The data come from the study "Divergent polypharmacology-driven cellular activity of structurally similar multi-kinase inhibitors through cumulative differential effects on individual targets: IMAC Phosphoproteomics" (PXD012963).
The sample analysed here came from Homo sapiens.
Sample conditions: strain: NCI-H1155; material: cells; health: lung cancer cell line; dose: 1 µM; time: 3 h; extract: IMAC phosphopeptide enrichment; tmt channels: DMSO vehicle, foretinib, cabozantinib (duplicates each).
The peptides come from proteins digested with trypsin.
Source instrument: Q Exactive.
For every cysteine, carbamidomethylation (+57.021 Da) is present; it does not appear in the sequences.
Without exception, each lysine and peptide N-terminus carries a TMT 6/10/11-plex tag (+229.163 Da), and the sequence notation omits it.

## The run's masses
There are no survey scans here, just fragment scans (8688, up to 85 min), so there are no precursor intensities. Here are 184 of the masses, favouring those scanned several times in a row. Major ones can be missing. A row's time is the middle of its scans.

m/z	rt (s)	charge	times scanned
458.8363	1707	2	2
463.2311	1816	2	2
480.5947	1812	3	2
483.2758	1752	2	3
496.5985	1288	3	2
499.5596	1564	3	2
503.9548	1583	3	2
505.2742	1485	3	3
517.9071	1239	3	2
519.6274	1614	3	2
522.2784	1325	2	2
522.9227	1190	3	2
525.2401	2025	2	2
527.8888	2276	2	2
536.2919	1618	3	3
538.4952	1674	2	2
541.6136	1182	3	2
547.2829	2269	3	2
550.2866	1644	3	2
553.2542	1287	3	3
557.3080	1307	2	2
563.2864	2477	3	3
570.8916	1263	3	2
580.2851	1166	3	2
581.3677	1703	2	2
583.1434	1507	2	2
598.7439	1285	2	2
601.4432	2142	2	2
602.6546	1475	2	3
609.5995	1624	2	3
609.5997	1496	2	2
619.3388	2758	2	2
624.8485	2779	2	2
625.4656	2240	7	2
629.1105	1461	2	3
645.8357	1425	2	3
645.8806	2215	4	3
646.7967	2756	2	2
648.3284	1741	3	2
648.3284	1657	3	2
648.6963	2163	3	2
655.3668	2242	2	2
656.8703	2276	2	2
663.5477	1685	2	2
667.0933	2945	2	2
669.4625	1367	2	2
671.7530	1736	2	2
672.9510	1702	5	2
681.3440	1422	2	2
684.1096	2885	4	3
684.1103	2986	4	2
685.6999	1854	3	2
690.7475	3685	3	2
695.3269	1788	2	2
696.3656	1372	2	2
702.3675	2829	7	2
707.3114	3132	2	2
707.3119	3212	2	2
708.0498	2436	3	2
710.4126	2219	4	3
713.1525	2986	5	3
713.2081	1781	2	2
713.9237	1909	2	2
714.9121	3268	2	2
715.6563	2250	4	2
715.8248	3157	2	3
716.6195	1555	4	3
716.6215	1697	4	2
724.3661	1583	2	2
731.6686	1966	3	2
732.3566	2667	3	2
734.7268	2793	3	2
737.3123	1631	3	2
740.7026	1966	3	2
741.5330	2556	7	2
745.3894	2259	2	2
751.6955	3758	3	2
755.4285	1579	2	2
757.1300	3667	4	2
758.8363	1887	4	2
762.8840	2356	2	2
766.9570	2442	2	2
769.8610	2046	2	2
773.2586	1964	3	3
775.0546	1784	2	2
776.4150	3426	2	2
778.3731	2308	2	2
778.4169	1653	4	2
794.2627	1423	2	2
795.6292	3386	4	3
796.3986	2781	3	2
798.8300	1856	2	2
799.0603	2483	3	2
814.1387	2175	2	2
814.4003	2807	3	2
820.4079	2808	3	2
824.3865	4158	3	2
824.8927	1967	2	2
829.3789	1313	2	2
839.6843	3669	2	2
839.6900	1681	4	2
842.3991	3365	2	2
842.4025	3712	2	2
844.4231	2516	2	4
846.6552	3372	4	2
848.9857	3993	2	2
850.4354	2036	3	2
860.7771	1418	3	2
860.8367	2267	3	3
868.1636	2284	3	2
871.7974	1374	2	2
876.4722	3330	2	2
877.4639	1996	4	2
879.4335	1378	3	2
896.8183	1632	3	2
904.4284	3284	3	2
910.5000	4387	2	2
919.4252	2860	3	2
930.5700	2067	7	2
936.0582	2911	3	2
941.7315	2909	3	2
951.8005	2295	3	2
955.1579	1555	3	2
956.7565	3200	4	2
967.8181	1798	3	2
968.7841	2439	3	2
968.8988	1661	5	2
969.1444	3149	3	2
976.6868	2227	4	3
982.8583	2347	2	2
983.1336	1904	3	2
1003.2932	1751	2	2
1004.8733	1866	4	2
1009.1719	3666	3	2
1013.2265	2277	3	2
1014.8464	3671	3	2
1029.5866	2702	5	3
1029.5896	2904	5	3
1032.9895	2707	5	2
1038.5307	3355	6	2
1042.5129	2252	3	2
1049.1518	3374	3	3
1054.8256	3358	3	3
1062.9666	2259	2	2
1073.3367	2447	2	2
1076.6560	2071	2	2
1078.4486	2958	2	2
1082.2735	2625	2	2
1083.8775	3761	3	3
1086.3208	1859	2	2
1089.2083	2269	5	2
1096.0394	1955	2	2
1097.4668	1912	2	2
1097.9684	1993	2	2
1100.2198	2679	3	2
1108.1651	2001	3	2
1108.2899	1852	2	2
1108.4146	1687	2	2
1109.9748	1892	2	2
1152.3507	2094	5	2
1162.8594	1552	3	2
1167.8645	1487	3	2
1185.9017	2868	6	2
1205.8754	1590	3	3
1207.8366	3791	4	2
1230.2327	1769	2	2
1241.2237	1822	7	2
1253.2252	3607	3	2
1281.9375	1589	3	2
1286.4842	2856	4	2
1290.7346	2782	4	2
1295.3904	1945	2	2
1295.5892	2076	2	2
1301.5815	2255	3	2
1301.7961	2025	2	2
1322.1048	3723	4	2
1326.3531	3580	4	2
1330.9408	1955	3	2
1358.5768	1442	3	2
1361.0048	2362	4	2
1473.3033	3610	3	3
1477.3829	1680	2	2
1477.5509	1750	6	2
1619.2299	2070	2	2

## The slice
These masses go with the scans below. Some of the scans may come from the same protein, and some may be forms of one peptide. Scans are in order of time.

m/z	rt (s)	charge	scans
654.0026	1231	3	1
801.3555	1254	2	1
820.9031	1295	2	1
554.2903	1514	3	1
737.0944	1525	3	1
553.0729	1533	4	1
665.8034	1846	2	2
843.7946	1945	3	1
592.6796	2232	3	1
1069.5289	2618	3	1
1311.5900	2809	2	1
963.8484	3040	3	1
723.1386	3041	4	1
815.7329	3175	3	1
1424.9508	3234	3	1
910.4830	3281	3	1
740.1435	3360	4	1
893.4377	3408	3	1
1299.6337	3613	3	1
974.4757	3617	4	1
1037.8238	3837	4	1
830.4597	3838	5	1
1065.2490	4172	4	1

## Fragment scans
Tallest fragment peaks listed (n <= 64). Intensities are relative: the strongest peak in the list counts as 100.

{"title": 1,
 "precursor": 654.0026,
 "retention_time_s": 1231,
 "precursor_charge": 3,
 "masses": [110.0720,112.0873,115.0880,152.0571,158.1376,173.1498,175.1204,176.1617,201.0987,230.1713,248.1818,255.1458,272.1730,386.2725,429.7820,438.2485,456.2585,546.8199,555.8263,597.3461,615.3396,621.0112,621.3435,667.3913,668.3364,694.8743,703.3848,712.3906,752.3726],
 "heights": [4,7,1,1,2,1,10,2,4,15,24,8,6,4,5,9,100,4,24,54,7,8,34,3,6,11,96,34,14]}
Interpretation: KDRHDT(ph)PDPSPR with an M+1 precursor
Probability: 99%
Could also be: nothing close
Protein: BUD13 homolog (BUD13, Q9BRD0)
Ion assignments: 110.0720: imm. H, 112.0873: imm. R-NH3, 175.1204: y1, 230.1713: whole tag, 255.1458: y2-NH3, 272.1730: y2, 429.7820: b3++, 438.2485: y4-H2O, 456.2585: y4, 546.8199: b5-H2O++, 555.8263: b5++, 597.3461: b6-H3PO4++, 621.0112: prec-H3PO4+++, 621.3435: prec-H3PO4+++ isotope, 668.3364: y6, 703.3848: b8-H3PO4++, 752.3726: b8++

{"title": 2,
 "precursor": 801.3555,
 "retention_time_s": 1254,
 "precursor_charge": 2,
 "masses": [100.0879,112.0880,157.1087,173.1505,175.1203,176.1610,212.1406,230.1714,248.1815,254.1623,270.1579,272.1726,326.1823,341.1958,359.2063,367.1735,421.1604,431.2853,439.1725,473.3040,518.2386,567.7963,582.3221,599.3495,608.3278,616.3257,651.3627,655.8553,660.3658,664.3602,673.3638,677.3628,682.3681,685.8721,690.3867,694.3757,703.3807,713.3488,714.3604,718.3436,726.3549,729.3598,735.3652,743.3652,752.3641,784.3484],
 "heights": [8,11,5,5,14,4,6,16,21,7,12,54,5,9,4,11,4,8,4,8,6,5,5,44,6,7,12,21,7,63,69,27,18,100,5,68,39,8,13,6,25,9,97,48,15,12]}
Interpretation: unknown

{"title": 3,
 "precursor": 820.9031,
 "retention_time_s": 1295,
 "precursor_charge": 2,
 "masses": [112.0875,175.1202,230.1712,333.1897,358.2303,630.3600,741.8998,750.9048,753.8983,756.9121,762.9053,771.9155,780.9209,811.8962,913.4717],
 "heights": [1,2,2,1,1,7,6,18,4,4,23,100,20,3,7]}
Interpretation: QGSGRES(ph)PSLASR
Probability: 80%
Could also be: QGS(ph)GRESPSLASR (confidence 10%)
Too few site-determining ions to place the modification firmly.
Protein: Ataxin-2-like protein (ATXN2L, Q8WWM7)
Ion assignments, taking the likeliest candidate: 112.0875: imm. R-NH3, 175.1202: y1, 230.1712: whole tag, 333.1897: y3, 358.2303: b1, 630.3600: y6, 771.9155: prec-H3PO4++, 811.8962: prec-H2O++, 913.4717: b7-H3PO4

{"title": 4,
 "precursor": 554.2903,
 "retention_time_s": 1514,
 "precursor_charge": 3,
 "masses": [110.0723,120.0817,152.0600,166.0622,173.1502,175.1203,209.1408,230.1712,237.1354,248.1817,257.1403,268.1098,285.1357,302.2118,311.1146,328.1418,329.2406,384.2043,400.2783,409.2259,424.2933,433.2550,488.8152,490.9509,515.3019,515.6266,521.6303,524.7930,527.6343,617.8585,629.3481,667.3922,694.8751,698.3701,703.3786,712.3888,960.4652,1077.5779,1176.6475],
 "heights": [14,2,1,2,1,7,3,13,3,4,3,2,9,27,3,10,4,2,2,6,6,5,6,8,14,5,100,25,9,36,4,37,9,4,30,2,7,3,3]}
Interpretation: VADNS(ph)FDAKR
Probability: 99%
Could also be: nothing close
Protein: Nucleolar and coiled-body phosphoprotein 1 (NOLC1, Q14978)
Ion assignments: 120.0817: imm. F, 175.1203: y1, 230.1712: whole tag, 302.2118: y3++, 329.2406: b1, 400.2783: b2, 433.2550: y5++, 515.3019: b3, 521.6303: prec-H3PO4+++, 524.7930: y7-H3PO4++, 629.3481: b4, 694.8751: b9-H3PO4++, 698.3701: b5-H3PO4, 960.4652: b7-H3PO4

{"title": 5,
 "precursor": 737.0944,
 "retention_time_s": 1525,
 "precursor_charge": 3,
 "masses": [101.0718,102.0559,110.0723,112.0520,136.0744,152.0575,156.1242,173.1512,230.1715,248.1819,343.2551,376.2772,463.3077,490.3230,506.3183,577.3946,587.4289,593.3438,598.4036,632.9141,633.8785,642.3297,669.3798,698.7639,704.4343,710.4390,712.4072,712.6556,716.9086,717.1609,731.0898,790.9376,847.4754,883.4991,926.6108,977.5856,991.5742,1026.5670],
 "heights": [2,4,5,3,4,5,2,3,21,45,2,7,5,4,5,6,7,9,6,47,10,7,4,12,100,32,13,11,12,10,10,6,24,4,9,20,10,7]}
Interpretation: KPLEIRS(ph)PSAESK
Probability: 99%
Could also be: nothing close
Protein: RAD51-associated protein 1 (RAD51AP1, Q96B01)
Ion assignments: 102.0559: imm. E, 230.1715: whole tag, 376.2772: y1, 463.3077: y2, 587.4289: b1, 593.3438: y9-H3PO4++, 598.4036: b6++, 632.9141: b7-H3PO4++, 642.3297: y9++, 704.4343: prec-H3PO4+++, 731.0898: prec-H2O+++, 847.4754: y6, 926.6108: b4

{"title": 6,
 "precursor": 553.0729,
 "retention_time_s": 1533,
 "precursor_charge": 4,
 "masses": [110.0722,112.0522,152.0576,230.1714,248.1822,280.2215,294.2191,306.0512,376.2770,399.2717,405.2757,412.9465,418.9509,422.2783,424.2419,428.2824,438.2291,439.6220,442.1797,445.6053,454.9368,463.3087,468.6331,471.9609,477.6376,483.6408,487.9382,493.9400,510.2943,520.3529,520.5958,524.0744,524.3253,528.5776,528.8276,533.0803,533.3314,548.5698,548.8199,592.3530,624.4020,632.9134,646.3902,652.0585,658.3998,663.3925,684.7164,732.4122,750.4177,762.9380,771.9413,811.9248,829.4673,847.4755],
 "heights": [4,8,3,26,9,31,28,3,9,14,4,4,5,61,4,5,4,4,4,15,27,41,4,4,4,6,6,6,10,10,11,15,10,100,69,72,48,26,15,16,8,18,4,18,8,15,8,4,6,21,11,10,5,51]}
The same neutral mass as scan 5, at another charge and at about the same time. Recurring here: scan 5's y1, y2 and y6.
Interpretation: KPLEIRS(ph)PSAESK
Probability: 99%
Could also be: nothing close
Protein: RAD51-associated protein 1 (RAD51AP1, Q96B01)
Ion assignments: 230.1714: whole tag, 294.2191: b1++, 376.2770: y1, 399.2717: b6+++, 424.2419: y6++, 454.9368: b7+++, 463.3087: y2, 520.3529: b5++, 528.5776: prec-H3PO4++++, 528.8276: prec-H3PO4++++ isotope, 548.5698: prec-H2O++++, 548.8199: prec-NH3++++, 592.3530: y3, 632.9134: b7-H3PO4++, 663.3925: y4, 732.4122: y5-H2O, 750.4177: y5, 762.9380: y12-H3PO4++, 811.9248: y12++, 829.4673: y6-H2O, 847.4755: y6

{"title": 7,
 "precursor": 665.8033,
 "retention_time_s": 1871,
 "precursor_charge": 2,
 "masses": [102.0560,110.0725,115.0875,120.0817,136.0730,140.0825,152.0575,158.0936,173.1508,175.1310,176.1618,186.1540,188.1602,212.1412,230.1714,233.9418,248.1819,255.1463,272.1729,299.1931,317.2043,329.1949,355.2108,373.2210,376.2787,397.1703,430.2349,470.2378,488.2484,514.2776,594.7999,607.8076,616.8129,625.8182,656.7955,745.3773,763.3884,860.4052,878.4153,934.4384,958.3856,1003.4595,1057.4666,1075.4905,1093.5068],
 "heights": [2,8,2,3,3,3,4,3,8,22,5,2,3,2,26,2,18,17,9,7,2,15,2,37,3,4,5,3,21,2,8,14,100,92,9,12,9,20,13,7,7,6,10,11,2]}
Interpretation: S(ph)MSIDDTPR
Probability: 98%
Could also be: nothing close
Protein: Dedicator of cytokinesis protein 7 (DOCK7, Q96N67)
Ion assignments: 158.0936: y1-NH3, 230.1714: whole tag, 255.1463: y2-NH3, 272.1729: y2, 355.2108: y3-H2O, 373.2210: y3, 397.1703: b1, 430.2349: b2-H3PO4, 470.2378: y4-H2O, 488.2484: y4, 616.8129: prec-H3PO4++, 656.7955: prec-H2O++, 745.3773: b5-H3PO4, 860.4052: b6-H3PO4, 934.4384: y8, 958.3856: b6

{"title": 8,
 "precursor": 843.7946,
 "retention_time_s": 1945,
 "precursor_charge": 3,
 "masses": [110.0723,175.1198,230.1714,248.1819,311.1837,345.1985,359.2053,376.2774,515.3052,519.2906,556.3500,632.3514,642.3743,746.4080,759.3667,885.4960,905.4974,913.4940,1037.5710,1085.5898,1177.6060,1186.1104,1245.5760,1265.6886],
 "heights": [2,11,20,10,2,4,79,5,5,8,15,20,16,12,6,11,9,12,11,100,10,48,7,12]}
Interpretation: DGKYDLDFKSPTDPSR with an M+1 precursor
Probability: 90%
Could also be: nothing close
Protein: Gamma-enolase (ENO2, P09104)
Ion assignments: 175.1198: y1, 230.1714: whole tag, 345.1985: b1, 359.2053: y3, 519.2906: b5++, 632.3514: y9++, 746.4080: y11++, 759.3667: y7, 1037.5710: b5, 1085.5898: b13++, 1265.6886: b7

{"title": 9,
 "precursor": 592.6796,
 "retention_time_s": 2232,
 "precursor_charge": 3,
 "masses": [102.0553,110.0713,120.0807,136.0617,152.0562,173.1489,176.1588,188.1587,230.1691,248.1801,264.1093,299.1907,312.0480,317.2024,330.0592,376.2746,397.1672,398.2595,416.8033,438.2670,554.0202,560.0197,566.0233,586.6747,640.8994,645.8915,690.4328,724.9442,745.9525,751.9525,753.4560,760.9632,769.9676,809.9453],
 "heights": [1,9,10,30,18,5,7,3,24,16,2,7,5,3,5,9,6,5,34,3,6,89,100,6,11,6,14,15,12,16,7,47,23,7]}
Interpretation: S(ph)VVSFDKVK
Probability: 95%
Could also be: nothing close
Protein: Scaffold attachment factor B1 (SAFB, Q15424)
Ion assignments: 120.0807: imm. F, 230.1691: whole tag, 376.2746: y1, 397.1672: b1, 398.2595: b2-H3PO4, 416.8033: y3++, 560.0197: prec-H3PO4+++, 586.6747: prec-H2O+++, 640.8994: y7++, 690.4328: y8++

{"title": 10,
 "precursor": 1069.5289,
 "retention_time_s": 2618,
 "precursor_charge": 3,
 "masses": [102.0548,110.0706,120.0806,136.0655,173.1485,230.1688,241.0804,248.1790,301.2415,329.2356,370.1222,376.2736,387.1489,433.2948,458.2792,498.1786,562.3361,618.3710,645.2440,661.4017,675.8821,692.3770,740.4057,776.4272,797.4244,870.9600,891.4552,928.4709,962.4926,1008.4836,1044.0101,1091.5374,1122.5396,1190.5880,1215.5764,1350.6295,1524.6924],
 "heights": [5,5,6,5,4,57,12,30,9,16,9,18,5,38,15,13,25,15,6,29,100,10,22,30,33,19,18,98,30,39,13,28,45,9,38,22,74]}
Interpretation: VEYASKVDENFDCVEADDVEGK with an M+1 precursor
Probability: 99%
Could also be: nothing close
Protein: Histone acetyltransferase type B catalytic subunit (HAT1, O14929)
Ion assignments: 102.0548: imm. E, 120.0806: imm. F, 230.1688: whole tag, 301.2415: a1, 329.2356: b1, 376.2736: y1, 433.2948: y2, 458.2792: b2, 562.3361: y3, 618.3710: b7++, 661.4017: y4, 675.8821: b8++, 692.3770: b4, 740.4057: b9++, 776.4272: y5, 797.4244: b10++, 870.9600: b11++, 891.4552: y6, 928.4709: b12++, 962.4926: y7, 1008.4836: b13++, 1091.5374: y8, 1122.5396: b15++, 1190.5880: y9, 1215.5764: b17++, 1350.6295: y10

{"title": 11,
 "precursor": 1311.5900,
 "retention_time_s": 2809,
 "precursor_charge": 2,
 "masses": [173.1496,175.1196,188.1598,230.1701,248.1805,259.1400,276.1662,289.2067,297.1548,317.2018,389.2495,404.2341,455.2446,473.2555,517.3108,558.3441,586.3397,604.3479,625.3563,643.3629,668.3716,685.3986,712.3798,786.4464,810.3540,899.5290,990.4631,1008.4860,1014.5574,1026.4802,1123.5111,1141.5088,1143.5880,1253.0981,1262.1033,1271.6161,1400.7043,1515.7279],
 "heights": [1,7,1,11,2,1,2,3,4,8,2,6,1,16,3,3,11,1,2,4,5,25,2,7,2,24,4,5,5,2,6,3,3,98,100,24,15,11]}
Interpretation: SSS(ph)LGSYDDEQEDLTPAQLTR with an M+1 precursor
Probability: 85%
Could also be: SSSLGS(ph)YDDEQEDLTPAQLTR with an M+1 precursor (confidence 10%)
Too few site-determining ions to place the modification firmly.
Protein: Protein FAM13A (FAM13A, O94988)
Ion assignments, taking the likeliest candidate: 175.1196: y1, 230.1701: whole tag, 259.1400: y2-NH3, 276.1662: y2, 289.2067: a1, 297.1548: PAQ internal, 317.2018: b1, 389.2495: y3, 404.2341: b2, 473.2555: b3-H3PO4, 517.3108: y4, 586.3397: b4-H3PO4, 643.3629: b5-H3PO4, 668.3716: y6-NH3, 685.3986: y6, 786.4464: y7, 810.3540: b6-H2O, 899.5290: y8, 1008.4860: b8-H3PO4, 1014.5574: y9, 1123.5111: b9-H3PO4, 1262.1033: prec-H3PO4++, 1400.7043: y12, 1515.7279: y13

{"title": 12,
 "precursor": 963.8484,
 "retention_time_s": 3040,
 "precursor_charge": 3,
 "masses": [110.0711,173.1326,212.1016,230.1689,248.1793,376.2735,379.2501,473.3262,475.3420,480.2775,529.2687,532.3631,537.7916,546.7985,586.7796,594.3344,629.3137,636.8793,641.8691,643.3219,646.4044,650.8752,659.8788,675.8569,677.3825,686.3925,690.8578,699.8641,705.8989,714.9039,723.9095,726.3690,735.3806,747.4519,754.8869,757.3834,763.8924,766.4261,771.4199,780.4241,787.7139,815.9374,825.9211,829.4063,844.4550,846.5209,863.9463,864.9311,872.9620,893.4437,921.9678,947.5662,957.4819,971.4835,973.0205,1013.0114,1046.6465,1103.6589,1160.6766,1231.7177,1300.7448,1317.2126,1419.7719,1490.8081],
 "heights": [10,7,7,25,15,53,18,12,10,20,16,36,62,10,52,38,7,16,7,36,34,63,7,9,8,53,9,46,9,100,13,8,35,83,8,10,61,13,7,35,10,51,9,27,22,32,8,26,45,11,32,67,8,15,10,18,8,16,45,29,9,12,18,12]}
Interpretation: T(ph)KSSDDLLAGMAGGVTVTNGVK with an M+1 precursor
Probability: 80%
Could also be: TKS(ph)SDDLLAGMAGGVTVTNGVK with an M+1 precursor (confidence 15%)
Too few site-determining ions to place the modification firmly.
Protein: Cytospin-A (SPECC1L, Q69YQ0)
Ion assignments, taking the likeliest candidate: 230.1689: whole tag, 376.2735: y1, 379.2501: b3-H3PO4++, 475.3420: y2, 480.2775: b5-H3PO4++, 529.2687: b5++, 532.3631: y3, 537.7916: b6-H3PO4++, 586.7796: b6++, 594.3344: b7-H3PO4++, 643.3219: b7++, 646.4044: y4, 650.8752: b8-H3PO4++, 686.3925: b9-H3PO4++, 690.8578: b8-H2O++, 699.8641: b8++, 714.9039: b10-H3PO4++, 735.3806: b9++, 747.4519: y5, 754.8869: b10-H2O++, 763.8924: b10++, 780.4241: b11-H3PO4++, 815.9374: b12-H3PO4++, 829.4063: b11++, 844.4550: b13-H3PO4++, 846.5209: y6, 864.9311: b12++, 872.9620: b14-H3PO4++, 893.4437: b13++, 947.5662: y7, 971.4835: b15++, 973.0205: b16-H3PO4++, 1013.0114: b16-H2O++, 1103.6589: y9, 1160.6766: y10, 1231.7177: y11, 1300.7448: b8-H3PO4, 1419.7719: y13, 1490.8081: y14

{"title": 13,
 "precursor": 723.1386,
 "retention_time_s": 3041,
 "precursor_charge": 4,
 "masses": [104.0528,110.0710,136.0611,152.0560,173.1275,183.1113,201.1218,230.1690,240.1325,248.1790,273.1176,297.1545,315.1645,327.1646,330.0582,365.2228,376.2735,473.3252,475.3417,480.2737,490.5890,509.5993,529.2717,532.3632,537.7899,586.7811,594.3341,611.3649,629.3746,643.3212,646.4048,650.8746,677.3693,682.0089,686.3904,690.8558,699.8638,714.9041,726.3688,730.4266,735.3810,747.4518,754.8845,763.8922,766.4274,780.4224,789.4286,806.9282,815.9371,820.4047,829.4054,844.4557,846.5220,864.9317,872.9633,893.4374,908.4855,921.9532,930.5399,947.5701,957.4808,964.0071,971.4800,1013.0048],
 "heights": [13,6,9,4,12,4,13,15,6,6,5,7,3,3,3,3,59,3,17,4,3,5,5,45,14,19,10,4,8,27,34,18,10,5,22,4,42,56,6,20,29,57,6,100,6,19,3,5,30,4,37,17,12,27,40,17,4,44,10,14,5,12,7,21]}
Interpretation: T(ph)KSSDDLLAGMAGGVTVTNGVK with an M+1 precursor
Probability: 40%
Could also be: TKS(ph)SDDLLAGMAGGVTVTNGVK with an M+1 precursor (confidence 30%); TKSS(ph)DDLLAGMAGGVTVTNGVK with an M+1 precursor (confidence 25%)
Too few site-determining ions to place the modification firmly.
Protein: Cytospin-A (SPECC1L, Q69YQ0)
Ion assignments, taking the likeliest candidate: 104.0528: imm. M, 173.1275: VT-CO internal, 183.1113: VT-H2O internal, 201.1218: VT internal, 230.1690: whole tag, 273.1176: TNG internal, 297.1545: VTN-H2O internal, 315.1645: VTN internal, 365.2228: y5-H2O++, 376.2735: y1, 475.3417: y2, 480.2737: b5-H3PO4++, 529.2717: b5++, 532.3632: y3, 537.7899: b6-H3PO4++, 586.7811: b6++, 594.3341: b7-H3PO4++, 629.3746: y4-NH3, 643.3212: b7++, 646.4048: y4, 650.8746: b8-H3PO4++, 686.3904: b9-H3PO4++, 690.8558: b8-H2O++, 699.8638: b8++, 714.9041: b10-H3PO4++, 730.4266: y5-NH3, 735.3810: b9++, 747.4518: y5, 754.8845: b10-H2O++, 763.8922: b10++, 780.4224: b11-H3PO4++, 815.9371: b12-H3PO4++, 820.4047: b11-H2O++, 829.4054: b11++, 844.4557: b13-H3PO4++, 846.5220: y6, 864.9317: b12++, 872.9633: b14-H3PO4++, 893.4374: b13++, 921.9532: b14++, 930.5399: y7-NH3, 947.5701: y7, 971.4800: b15++, 1013.0048: b16-H2O++

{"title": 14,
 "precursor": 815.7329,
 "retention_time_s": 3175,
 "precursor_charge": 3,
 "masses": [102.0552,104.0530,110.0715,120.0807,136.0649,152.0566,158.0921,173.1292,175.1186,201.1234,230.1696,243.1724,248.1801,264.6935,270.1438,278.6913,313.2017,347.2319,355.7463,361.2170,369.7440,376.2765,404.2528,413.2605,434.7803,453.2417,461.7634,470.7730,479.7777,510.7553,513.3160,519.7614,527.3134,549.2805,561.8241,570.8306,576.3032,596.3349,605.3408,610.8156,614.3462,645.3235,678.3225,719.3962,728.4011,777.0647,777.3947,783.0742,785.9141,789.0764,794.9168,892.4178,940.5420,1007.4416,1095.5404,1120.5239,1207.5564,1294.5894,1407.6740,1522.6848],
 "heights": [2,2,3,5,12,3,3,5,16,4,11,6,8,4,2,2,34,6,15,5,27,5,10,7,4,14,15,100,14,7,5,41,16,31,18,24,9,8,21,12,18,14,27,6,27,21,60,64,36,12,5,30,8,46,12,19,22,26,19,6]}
Interpretation: VRAS(ph)LSDLSSLDDVEGMSVR
Probability: 98%
Could also be: nothing close
Protein: E3 ubiquitin-protein ligase RNF34 (RNF34, Q969K3)
Ion assignments: 102.0552: imm. E, 104.0530: imm. M, 158.0921: y1-NH3, 173.1292: LS-CO internal, 175.1186: y1, 201.1234: LS internal, 230.1696: whole tag, 243.1724: b2++, 278.6913: b3++, 313.2017: b4-H3PO4++, 361.2170: y3, 369.7440: b5-H3PO4++, 413.2605: b6-H3PO4++, 453.2417: b6-H2O++, 470.7730: b7-H3PO4++, 510.7553: b7-H2O++, 519.7614: b7++, 527.3134: b8-H3PO4++, 549.2805: y5, 570.8306: b9-H3PO4++, 576.3032: b8++, 610.8156: b9-H2O++, 614.3462: b10-H3PO4++, 678.3225: y6, 728.4011: b12-H3PO4++, 777.3947: y7, 783.0742: prec-H3PO4+++, 785.9141: b13-H3PO4++, 892.4178: y8, 940.5420: b7-H3PO4, 1007.4416: y9, 1120.5239: y10, 1207.5564: y11, 1294.5894: y12, 1407.6740: y13

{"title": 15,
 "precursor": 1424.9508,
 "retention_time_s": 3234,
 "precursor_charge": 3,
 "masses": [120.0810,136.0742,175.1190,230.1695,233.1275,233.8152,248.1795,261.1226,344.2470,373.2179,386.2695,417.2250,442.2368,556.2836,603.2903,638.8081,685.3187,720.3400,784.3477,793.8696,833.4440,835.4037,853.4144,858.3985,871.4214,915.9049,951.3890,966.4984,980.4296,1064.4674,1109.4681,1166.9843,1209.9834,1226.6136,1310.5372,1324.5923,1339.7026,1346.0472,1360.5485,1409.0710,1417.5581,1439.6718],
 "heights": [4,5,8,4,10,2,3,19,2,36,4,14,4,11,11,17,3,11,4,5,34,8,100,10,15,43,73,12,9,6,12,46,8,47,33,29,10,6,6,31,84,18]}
Interpretation: RANFDEENAYFEDEEEDSSNVDLPYIPAENS(ph)PTR with an M+1 precursor
Probability: 90%
Could also be: RANFDEENAYFEDEEEDSSN(deam)VDLPYIPAENS(ph)PTR (confidence 10%)
A deamidated peptide is hard to tell from a heavier isotope of the unmodified one.
Protein: ATP-dependent RNA helicase DDX42 (DDX42, Q86XP3)
Ion assignments, taking the likeliest candidate: 120.0810: imm. F, 136.0742: imm. Y, 175.1190: y1, 230.1695: whole tag, 233.1275: PY-CO internal, 261.1226: PY internal, 373.2179: y3, 386.2695: b1, 417.2250: b5++, 442.2368: y4-H3PO4, 556.2836: y5-H3PO4, 603.2903: b8++, 638.8081: b9++, 685.3187: y6-H3PO4, 720.3400: b10++, 793.8696: b11++, 833.4440: b5, 853.4144: y8-H3PO4, 858.3985: b12++, 915.9049: b13++, 951.3890: y8, 966.4984: y9-H3PO4, 980.4296: b14++, 1064.4674: y9, 1109.4681: b16++, 1166.9843: b17++, 1226.6136: y11-H3PO4, 1324.5923: y11, 1339.7026: y12-H3PO4, 1409.0710: b22-H2O++, 1439.6718: b10

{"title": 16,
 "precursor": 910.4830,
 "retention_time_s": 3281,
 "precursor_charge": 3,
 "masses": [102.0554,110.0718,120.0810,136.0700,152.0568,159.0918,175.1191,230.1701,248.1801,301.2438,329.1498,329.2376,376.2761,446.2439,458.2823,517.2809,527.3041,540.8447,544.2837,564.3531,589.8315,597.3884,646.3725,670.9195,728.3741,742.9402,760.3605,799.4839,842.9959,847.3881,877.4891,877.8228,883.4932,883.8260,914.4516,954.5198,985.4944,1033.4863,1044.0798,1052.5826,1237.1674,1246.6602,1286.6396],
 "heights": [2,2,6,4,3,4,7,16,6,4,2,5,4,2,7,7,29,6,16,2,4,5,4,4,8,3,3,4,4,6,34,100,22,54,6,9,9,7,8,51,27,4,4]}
Interpretation: VES(ph)PVKLFSGLSVSSEGPSQR with an M+1 precursor
Probability: 99%
Could also be: nothing close
Protein: Disks large-associated protein 5 (DLGAP5, Q15398)
Ion assignments: 102.0554: imm. E, 120.0810: imm. F, 175.1191: y1, 230.1701: whole tag, 301.2438: a1, 329.2376: b1, 458.2823: b2, 527.3041: b3-H3PO4, 540.8447: b6-H3PO4++, 544.2837: y5, 589.8315: b6++, 597.3884: b7-H3PO4++, 646.3725: b7++, 670.9195: b8-H3PO4++, 742.9402: b10-H3PO4++, 760.3605: y7, 799.4839: b11-H3PO4++, 842.9959: b12-H3PO4++, 847.3881: y8, 877.4891: prec-H3PO4+++, 877.8228: prec-H3PO4+++ isotope, 954.5198: y16++, 1033.4863: y10, 1044.0798: b16-H3PO4++, 1052.5826: y18++

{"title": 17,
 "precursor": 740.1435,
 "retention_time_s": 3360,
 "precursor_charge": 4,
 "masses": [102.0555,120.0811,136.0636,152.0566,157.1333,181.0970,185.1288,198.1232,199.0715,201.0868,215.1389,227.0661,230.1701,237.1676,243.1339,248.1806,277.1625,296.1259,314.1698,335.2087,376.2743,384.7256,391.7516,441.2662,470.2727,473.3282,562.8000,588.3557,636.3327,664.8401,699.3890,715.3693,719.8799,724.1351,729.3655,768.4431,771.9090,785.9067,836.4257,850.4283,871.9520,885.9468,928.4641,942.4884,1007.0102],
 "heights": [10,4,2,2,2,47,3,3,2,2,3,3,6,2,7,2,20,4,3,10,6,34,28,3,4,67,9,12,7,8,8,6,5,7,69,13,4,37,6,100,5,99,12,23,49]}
Interpretation: IREYFGEFGEIEAIELPM(ox)DPK
Probability: 99%
Could also be: nothing close
Protein: Heterogeneous nuclear ribonucleoprotein A/B (HNRNPAB, Q99729)
Ion assignments: 102.0555: imm. E, 120.0811: imm. F, 157.1333: AI-CO internal, 185.1288: AI internal, 201.0868: EA internal, 215.1389: EI-CO internal, 230.1701: whole tag, 237.1676: y2++, 243.1339: EI internal, 314.1698: IEA internal, 376.2743: y1, 473.3282: y2, 562.8000: b7++, 588.3557: y3, 636.3327: b8++, 664.8401: b9++, 724.1351: prec-CH4SO++++, 729.3655: b10++, 768.4431: y5-CH4SO, 785.9067: b11++, 850.4283: b12++, 885.9468: b13++, 942.4884: b14++, 1007.0102: b15++

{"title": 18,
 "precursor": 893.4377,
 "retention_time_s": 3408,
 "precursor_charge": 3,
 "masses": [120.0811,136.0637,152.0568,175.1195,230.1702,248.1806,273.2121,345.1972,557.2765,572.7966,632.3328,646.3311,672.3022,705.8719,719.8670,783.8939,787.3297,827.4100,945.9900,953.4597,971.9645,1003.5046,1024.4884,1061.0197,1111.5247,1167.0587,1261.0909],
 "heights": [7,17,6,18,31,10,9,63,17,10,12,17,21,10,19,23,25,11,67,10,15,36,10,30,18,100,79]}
Interpretation: DPDDDKFFQSAMSICSSLR with an M+1 precursor
Probability: 99%
Could also be: nothing close
Protein: Small ribosomal subunit protein mS39 (PTCD3, Q96EY7)
Ion assignments: 120.0811: imm. F, 175.1195: y1, 230.1702: whole tag, 345.1972: b1, 557.2765: b3, 572.7966: b6++, 646.3311: b7++, 672.3022: b4, 719.8670: b8++, 783.8939: b9++, 787.3297: b5, 827.4100: b10++, 945.9900: y14++, 953.4597: y8, 971.9645: b13++, 1003.5046: y15++, 1024.4884: y9, 1061.0197: y16++, 1111.5247: y10, 1167.0587: y18++

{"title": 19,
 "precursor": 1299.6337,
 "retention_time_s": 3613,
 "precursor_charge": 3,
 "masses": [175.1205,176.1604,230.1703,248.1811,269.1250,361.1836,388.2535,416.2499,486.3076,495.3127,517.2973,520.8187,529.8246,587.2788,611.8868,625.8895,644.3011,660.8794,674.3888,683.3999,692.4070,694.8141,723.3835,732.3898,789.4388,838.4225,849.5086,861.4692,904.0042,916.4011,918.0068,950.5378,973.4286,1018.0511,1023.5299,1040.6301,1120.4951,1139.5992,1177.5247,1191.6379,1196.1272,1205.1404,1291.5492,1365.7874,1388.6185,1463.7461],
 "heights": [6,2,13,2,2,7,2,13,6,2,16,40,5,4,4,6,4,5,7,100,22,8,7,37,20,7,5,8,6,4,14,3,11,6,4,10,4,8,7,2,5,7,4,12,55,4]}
Interpretation: WTPKS(ph)PLDPDSGLLSCTLPNGFGGQSGPEGER with an M+2 precursor
Probability: 99%
Could also be: nothing close
Protein: Sentrin-specific protease 3 (SENP3, Q9H4L4)
Ion assignments: 175.1205: y1, 230.1703: whole tag, 269.1250: PNG internal, 361.1836: y3, 388.2535: a1, 416.2499: b1, 486.3076: b4++, 517.2973: b2, 520.8187: b5-H3PO4++, 587.2788: y5, 625.8895: b7-H3PO4++, 644.3011: y6, 683.3999: b8-H3PO4++, 694.8141: y14++, 723.3835: b8-H2O++, 732.3898: b8++, 789.4388: b10-H3PO4++, 838.4225: b10++, 861.4692: b12-H3PO4++, 918.0068: b13-H3PO4++, 973.4286: y10, 1023.5299: b14++, 1040.6301: b5-H3PO4, 1120.4951: y11, 1177.5247: y12, 1205.1404: b18-H3PO4++, 1365.7874: b8-H3PO4, 1388.6185: y14

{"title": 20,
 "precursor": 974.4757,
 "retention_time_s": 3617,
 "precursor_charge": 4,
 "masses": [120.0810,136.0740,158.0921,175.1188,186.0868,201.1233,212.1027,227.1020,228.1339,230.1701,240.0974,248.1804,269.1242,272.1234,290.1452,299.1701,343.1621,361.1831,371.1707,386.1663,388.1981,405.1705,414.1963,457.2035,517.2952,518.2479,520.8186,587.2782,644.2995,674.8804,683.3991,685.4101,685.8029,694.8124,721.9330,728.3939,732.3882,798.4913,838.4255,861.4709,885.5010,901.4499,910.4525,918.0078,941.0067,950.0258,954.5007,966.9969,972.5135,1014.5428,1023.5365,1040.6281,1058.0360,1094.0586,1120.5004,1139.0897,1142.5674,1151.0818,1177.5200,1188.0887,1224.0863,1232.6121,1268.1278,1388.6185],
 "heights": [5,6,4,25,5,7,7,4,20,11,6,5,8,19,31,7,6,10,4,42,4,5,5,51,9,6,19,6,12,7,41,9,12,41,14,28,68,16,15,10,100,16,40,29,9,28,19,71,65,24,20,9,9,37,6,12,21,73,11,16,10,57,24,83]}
Interpretation: WTPKS(ph)PLDPDSGLLSCTLPNGFGGQSGPEGER
Probability: 80%
Could also be: WT(ph)PKSPLDPDSGLLSCTLPNGFGGQSGPEGER (confidence 10%)
Too few site-determining ions to place the modification firmly.
Protein: Sentrin-specific protease 3 (SENP3, Q9H4L4)
Ion assignments, taking the likeliest candidate: 120.0810: imm. F, 158.0921: y1-NH3, 175.1188: y1, 186.0868: GQ internal, 201.1233: LS internal, 212.1027: PN internal, 227.1020: PE internal, 230.1701: whole tag, 269.1242: PNG internal, 361.1831: y3, 517.2952: b2, 520.8186: b5-H3PO4++, 587.2782: y5, 644.2995: y6, 674.8804: b7++, 683.3991: b8-H3PO4++, 685.8029: y14-H2O++, 694.8124: y14++, 732.3882: b8++, 838.4255: b10++, 861.4709: b12-H3PO4++, 901.4499: b12-H2O++, 910.4525: b12++, 918.0078: b13-H3PO4++, 966.9969: b13++, 1023.5365: b14++, 1040.6281: b5-H3PO4, 1120.5004: y11, 1177.5200: y12, 1388.6185: y14

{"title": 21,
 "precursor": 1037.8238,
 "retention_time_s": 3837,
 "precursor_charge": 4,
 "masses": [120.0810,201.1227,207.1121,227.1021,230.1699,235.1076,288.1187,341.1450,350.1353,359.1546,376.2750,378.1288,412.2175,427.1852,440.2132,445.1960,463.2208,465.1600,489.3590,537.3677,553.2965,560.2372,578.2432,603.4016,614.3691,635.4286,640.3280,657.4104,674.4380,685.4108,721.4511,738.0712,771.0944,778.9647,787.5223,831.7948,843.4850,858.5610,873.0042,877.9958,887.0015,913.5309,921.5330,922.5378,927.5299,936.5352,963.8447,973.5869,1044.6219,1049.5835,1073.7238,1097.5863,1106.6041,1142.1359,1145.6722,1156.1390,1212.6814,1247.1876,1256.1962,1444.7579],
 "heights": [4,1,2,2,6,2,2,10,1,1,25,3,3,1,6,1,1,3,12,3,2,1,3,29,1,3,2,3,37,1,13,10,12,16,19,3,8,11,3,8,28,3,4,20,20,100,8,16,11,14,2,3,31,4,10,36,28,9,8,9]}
Interpretation: KKEPVGDDESVPENVLSFDDLTADALANLK with an M+2 precursor
Probability: 99%
Could also be: nothing close
Protein: Serine--tRNA ligase, cytoplasmic (SARS1, P49591)
Ion assignments: 120.0810: imm. F, 201.1227: LS internal, 207.1121: SF-CO internal, 227.1021: EP internal, 230.1699: whole tag, 235.1076: SF internal, 288.1187: TAD internal, 341.1450: PEN internal, 350.1353: SFD internal, 359.1546: TADA internal, 376.2750: y1, 378.1288: FDD internal, 440.2132: VPEN internal, 463.2208: LSFD internal, 465.1600: SFDD internal, 489.3590: y2, 537.3677: b3++, 553.2965: PENVL internal, 603.4016: y3, 635.4286: b5++, 640.3280: PENVLS internal, 657.4104: y4-NH3, 674.4380: y4, 721.4511: b7++, 738.0712: b14+++, 771.0944: b15+++, 778.9647: b8++, 787.5223: y5, 843.4850: b9++, 858.5610: y6, 877.9958: b10-H2O++, 887.0015: b10++, 927.5299: b11-H2O++, 936.5352: b11++, 973.5869: y7, 1044.6219: y8, 1049.5835: b13++, 1073.7238: b3, 1106.6041: b14++, 1145.6722: y9, 1156.1390: b15++, 1212.6814: b16++, 1247.1876: b17-H2O++, 1256.1962: b17++, 1444.7579: b20++

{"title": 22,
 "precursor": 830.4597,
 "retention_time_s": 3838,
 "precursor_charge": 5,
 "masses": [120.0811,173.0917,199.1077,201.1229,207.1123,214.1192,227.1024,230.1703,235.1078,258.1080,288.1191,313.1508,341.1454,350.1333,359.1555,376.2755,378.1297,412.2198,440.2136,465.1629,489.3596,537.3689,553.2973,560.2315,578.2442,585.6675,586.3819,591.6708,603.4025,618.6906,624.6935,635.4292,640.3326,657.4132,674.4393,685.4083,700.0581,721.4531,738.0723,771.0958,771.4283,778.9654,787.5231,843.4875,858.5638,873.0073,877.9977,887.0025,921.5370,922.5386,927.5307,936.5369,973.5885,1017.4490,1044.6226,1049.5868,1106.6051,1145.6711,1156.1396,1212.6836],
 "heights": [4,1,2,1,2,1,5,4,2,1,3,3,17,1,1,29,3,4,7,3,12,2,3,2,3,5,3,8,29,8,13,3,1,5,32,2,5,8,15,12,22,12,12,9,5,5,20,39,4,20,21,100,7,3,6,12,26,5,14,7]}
Interpretation: KKEPVGDDESVPENVLSFDDLTADALANLK with an M+2 precursor
Probability: 99%
Could also be: nothing close
Protein: Serine--tRNA ligase, cytoplasmic (SARS1, P49591)
Ion assignments: 120.0811: imm. F, 173.0917: TA internal, 199.1077: EP-CO internal, 201.1229: LS internal, 207.1123: SF-CO internal, 214.1192: NV internal, 227.1024: EP internal, 230.1703: whole tag, 235.1078: SF internal, 258.1080: ADA internal, 288.1191: TAD internal, 341.1454: PEN internal, 350.1333: SFD internal, 359.1555: TADA internal, 376.2755: y1, 378.1297: FDD internal, 440.2136: VPEN internal, 465.1629: SFDD internal, 489.3596: y2, 537.3689: b3++, 553.2973: PENVL internal, 591.6708: b10+++, 603.4025: y3, 624.6935: b11+++, 635.4292: b5++, 640.3326: PENVLS internal, 657.4132: y4-NH3, 674.4393: y4, 700.0581: b13+++, 721.4531: b7++, 738.0723: b14+++, 771.0958: b15+++, 771.4283: b15+++ isotope, 778.9654: b8++, 787.5231: y5, 843.4875: b9++, 858.5638: y6, 877.9977: b10-H2O++, 887.0025: b10++, 927.5307: b11-H2O++, 936.5369: b11++, 973.5885: y7, 1044.6226: y8, 1049.5868: b13++, 1106.6051: b14++, 1145.6711: y9, 1156.1396: b15++, 1212.6836: b16++

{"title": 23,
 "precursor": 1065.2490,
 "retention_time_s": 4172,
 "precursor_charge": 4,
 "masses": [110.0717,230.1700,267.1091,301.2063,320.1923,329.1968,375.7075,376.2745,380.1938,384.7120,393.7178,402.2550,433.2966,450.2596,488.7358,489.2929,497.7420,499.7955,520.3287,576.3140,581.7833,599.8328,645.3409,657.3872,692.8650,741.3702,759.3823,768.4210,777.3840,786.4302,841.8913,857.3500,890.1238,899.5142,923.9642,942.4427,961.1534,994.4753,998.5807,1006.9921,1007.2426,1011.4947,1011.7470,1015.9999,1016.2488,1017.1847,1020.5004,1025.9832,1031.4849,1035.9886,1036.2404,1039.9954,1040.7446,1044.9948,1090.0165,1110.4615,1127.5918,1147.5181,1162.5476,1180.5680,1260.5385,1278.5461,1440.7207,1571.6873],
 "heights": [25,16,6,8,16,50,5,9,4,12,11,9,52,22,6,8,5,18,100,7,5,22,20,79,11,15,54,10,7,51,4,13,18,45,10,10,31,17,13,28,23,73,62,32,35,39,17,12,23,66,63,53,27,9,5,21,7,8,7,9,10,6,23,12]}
Interpretation: ATSSS(ph)NPSS(ph)PAPDWYKDFVTDADAEVLEHSGK with an M+2 precursor
Probability: 60%
Could also be: ATSSS(ph)NPS(ph)SPAPDWYKDFVTDADAEVLEHSGK with an M+2 precursor (confidence 20%); ATSS(ph)SNPSS(ph)PAPDWYKDFVTDADAEVLEHSGK with an M+2 precursor (confidence 5%)
Too few site-determining ions to place the modification firmly.
Protein: Transcriptional regulator ATRX (ATRX, P46100)
Ion assignments, taking the likeliest candidate: 110.0717: imm. H, 230.1700: whole tag, 267.1091: EH internal, 301.2063: b1, 320.1923: y4-H2O++, 329.1968: y4++, 376.2745: y1, 380.1938: LEH internal, 384.7120: y5-H2O++, 393.7178: y5++, 402.2550: b2, 433.2966: y2, 450.2596: y6++, 499.7955: y7++, 520.3287: y3, 576.3140: b4, 599.8328: y9++, 645.3409: b5-H3PO4, 657.3872: y4, 692.8650: y11++, 741.3702: y12-H2O++, 759.3823: b6-H3PO4, 768.4210: y5-H2O, 786.4302: y5, 857.3500: b6, 890.1238: y19+++, 899.5142: y6, 923.9642: y15++, 998.5807: y7, 1110.4615: b9-H3PO4, 1278.5461: b11-H3PO4, 1440.7207: y21++

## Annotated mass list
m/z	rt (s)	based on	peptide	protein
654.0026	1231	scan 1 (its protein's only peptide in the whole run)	KDRHDT(ph)PDPSPR with an M+1 precursor	BUD13 (rests on one peptide)
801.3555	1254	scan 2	not assigned	-
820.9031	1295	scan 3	QGSGRES(ph)PSLASR (site uncertain)	ATXN2L
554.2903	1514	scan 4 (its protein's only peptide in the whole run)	VADNS(ph)FDAKR	NOLC1 (rests on one peptide)
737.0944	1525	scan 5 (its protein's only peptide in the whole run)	KPLEIRS(ph)PSAESK	RAD51AP1 (rests on one peptide)
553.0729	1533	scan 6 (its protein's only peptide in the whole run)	KPLEIRS(ph)PSAESK	RAD51AP1 (rests on one peptide)
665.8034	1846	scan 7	S(ph)MSIDDTPR	DOCK7
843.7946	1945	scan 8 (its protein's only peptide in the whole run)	DGKYDLDFKSPTDPSR with an M+1 precursor	ENO2 (rests on one peptide)
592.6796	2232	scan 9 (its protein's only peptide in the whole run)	S(ph)VVSFDKVK	SAFB (rests on one peptide)
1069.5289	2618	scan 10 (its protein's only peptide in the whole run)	VEYASKVDENFDCVEADDVEGK with an M+1 precursor	HAT1 (rests on one peptide)
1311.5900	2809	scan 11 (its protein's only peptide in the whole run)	SSS(ph)LGSYDDEQEDLTPAQLTR with an M+1 precursor (site uncertain)	FAM13A (rests on one peptide)
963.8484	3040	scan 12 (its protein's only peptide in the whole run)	T(ph)KSSDDLLAGMAGGVTVTNGVK with an M+1 precursor (site uncertain)	SPECC1L (rests on one peptide)
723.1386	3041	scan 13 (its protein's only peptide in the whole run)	T(ph)KSSDDLLAGMAGGVTVTNGVK with an M+1 precursor (site uncertain)	SPECC1L (rests on one peptide)
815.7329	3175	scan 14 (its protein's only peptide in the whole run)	VRAS(ph)LSDLSSLDDVEGMSVR	RNF34 (rests on one peptide)
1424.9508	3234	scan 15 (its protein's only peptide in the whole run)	RANFDEENAYFEDEEEDSSNVDLPYIPAENS(ph)PTR with an M+1 precursor	DDX42 (rests on one peptide)
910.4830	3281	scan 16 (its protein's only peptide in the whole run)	VES(ph)PVKLFSGLSVSSEGPSQR with an M+1 precursor	DLGAP5 (rests on one peptide)
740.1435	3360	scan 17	IREYFGEFGEIEAIELPM(ox)DPK	HNRNPAB
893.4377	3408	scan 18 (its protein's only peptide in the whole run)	DPDDDKFFQSAMSICSSLR with an M+1 precursor	PTCD3 (rests on one peptide)
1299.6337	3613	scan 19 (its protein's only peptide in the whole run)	WTPKS(ph)PLDPDSGLLSCTLPNGFGGQSGPEGER with an M+2 precursor	SENP3 (rests on one peptide)
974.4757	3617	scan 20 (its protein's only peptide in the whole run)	WTPKS(ph)PLDPDSGLLSCTLPNGFGGQSGPEGER (site uncertain)	SENP3 (rests on one peptide)
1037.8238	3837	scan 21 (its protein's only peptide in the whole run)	KKEPVGDDESVPENVLSFDDLTADALANLK with an M+2 precursor	SARS1 (rests on one peptide)
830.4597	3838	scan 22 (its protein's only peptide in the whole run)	KKEPVGDDESVPENVLSFDDLTADALANLK with an M+2 precursor	SARS1 (rests on one peptide)
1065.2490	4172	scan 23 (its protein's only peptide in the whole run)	ATSSS(ph)NPSS(ph)PAPDWYKDFVTDADAEVLEHSGK with an M+2 precursor (site uncertain)	ATRX (rests on one peptide)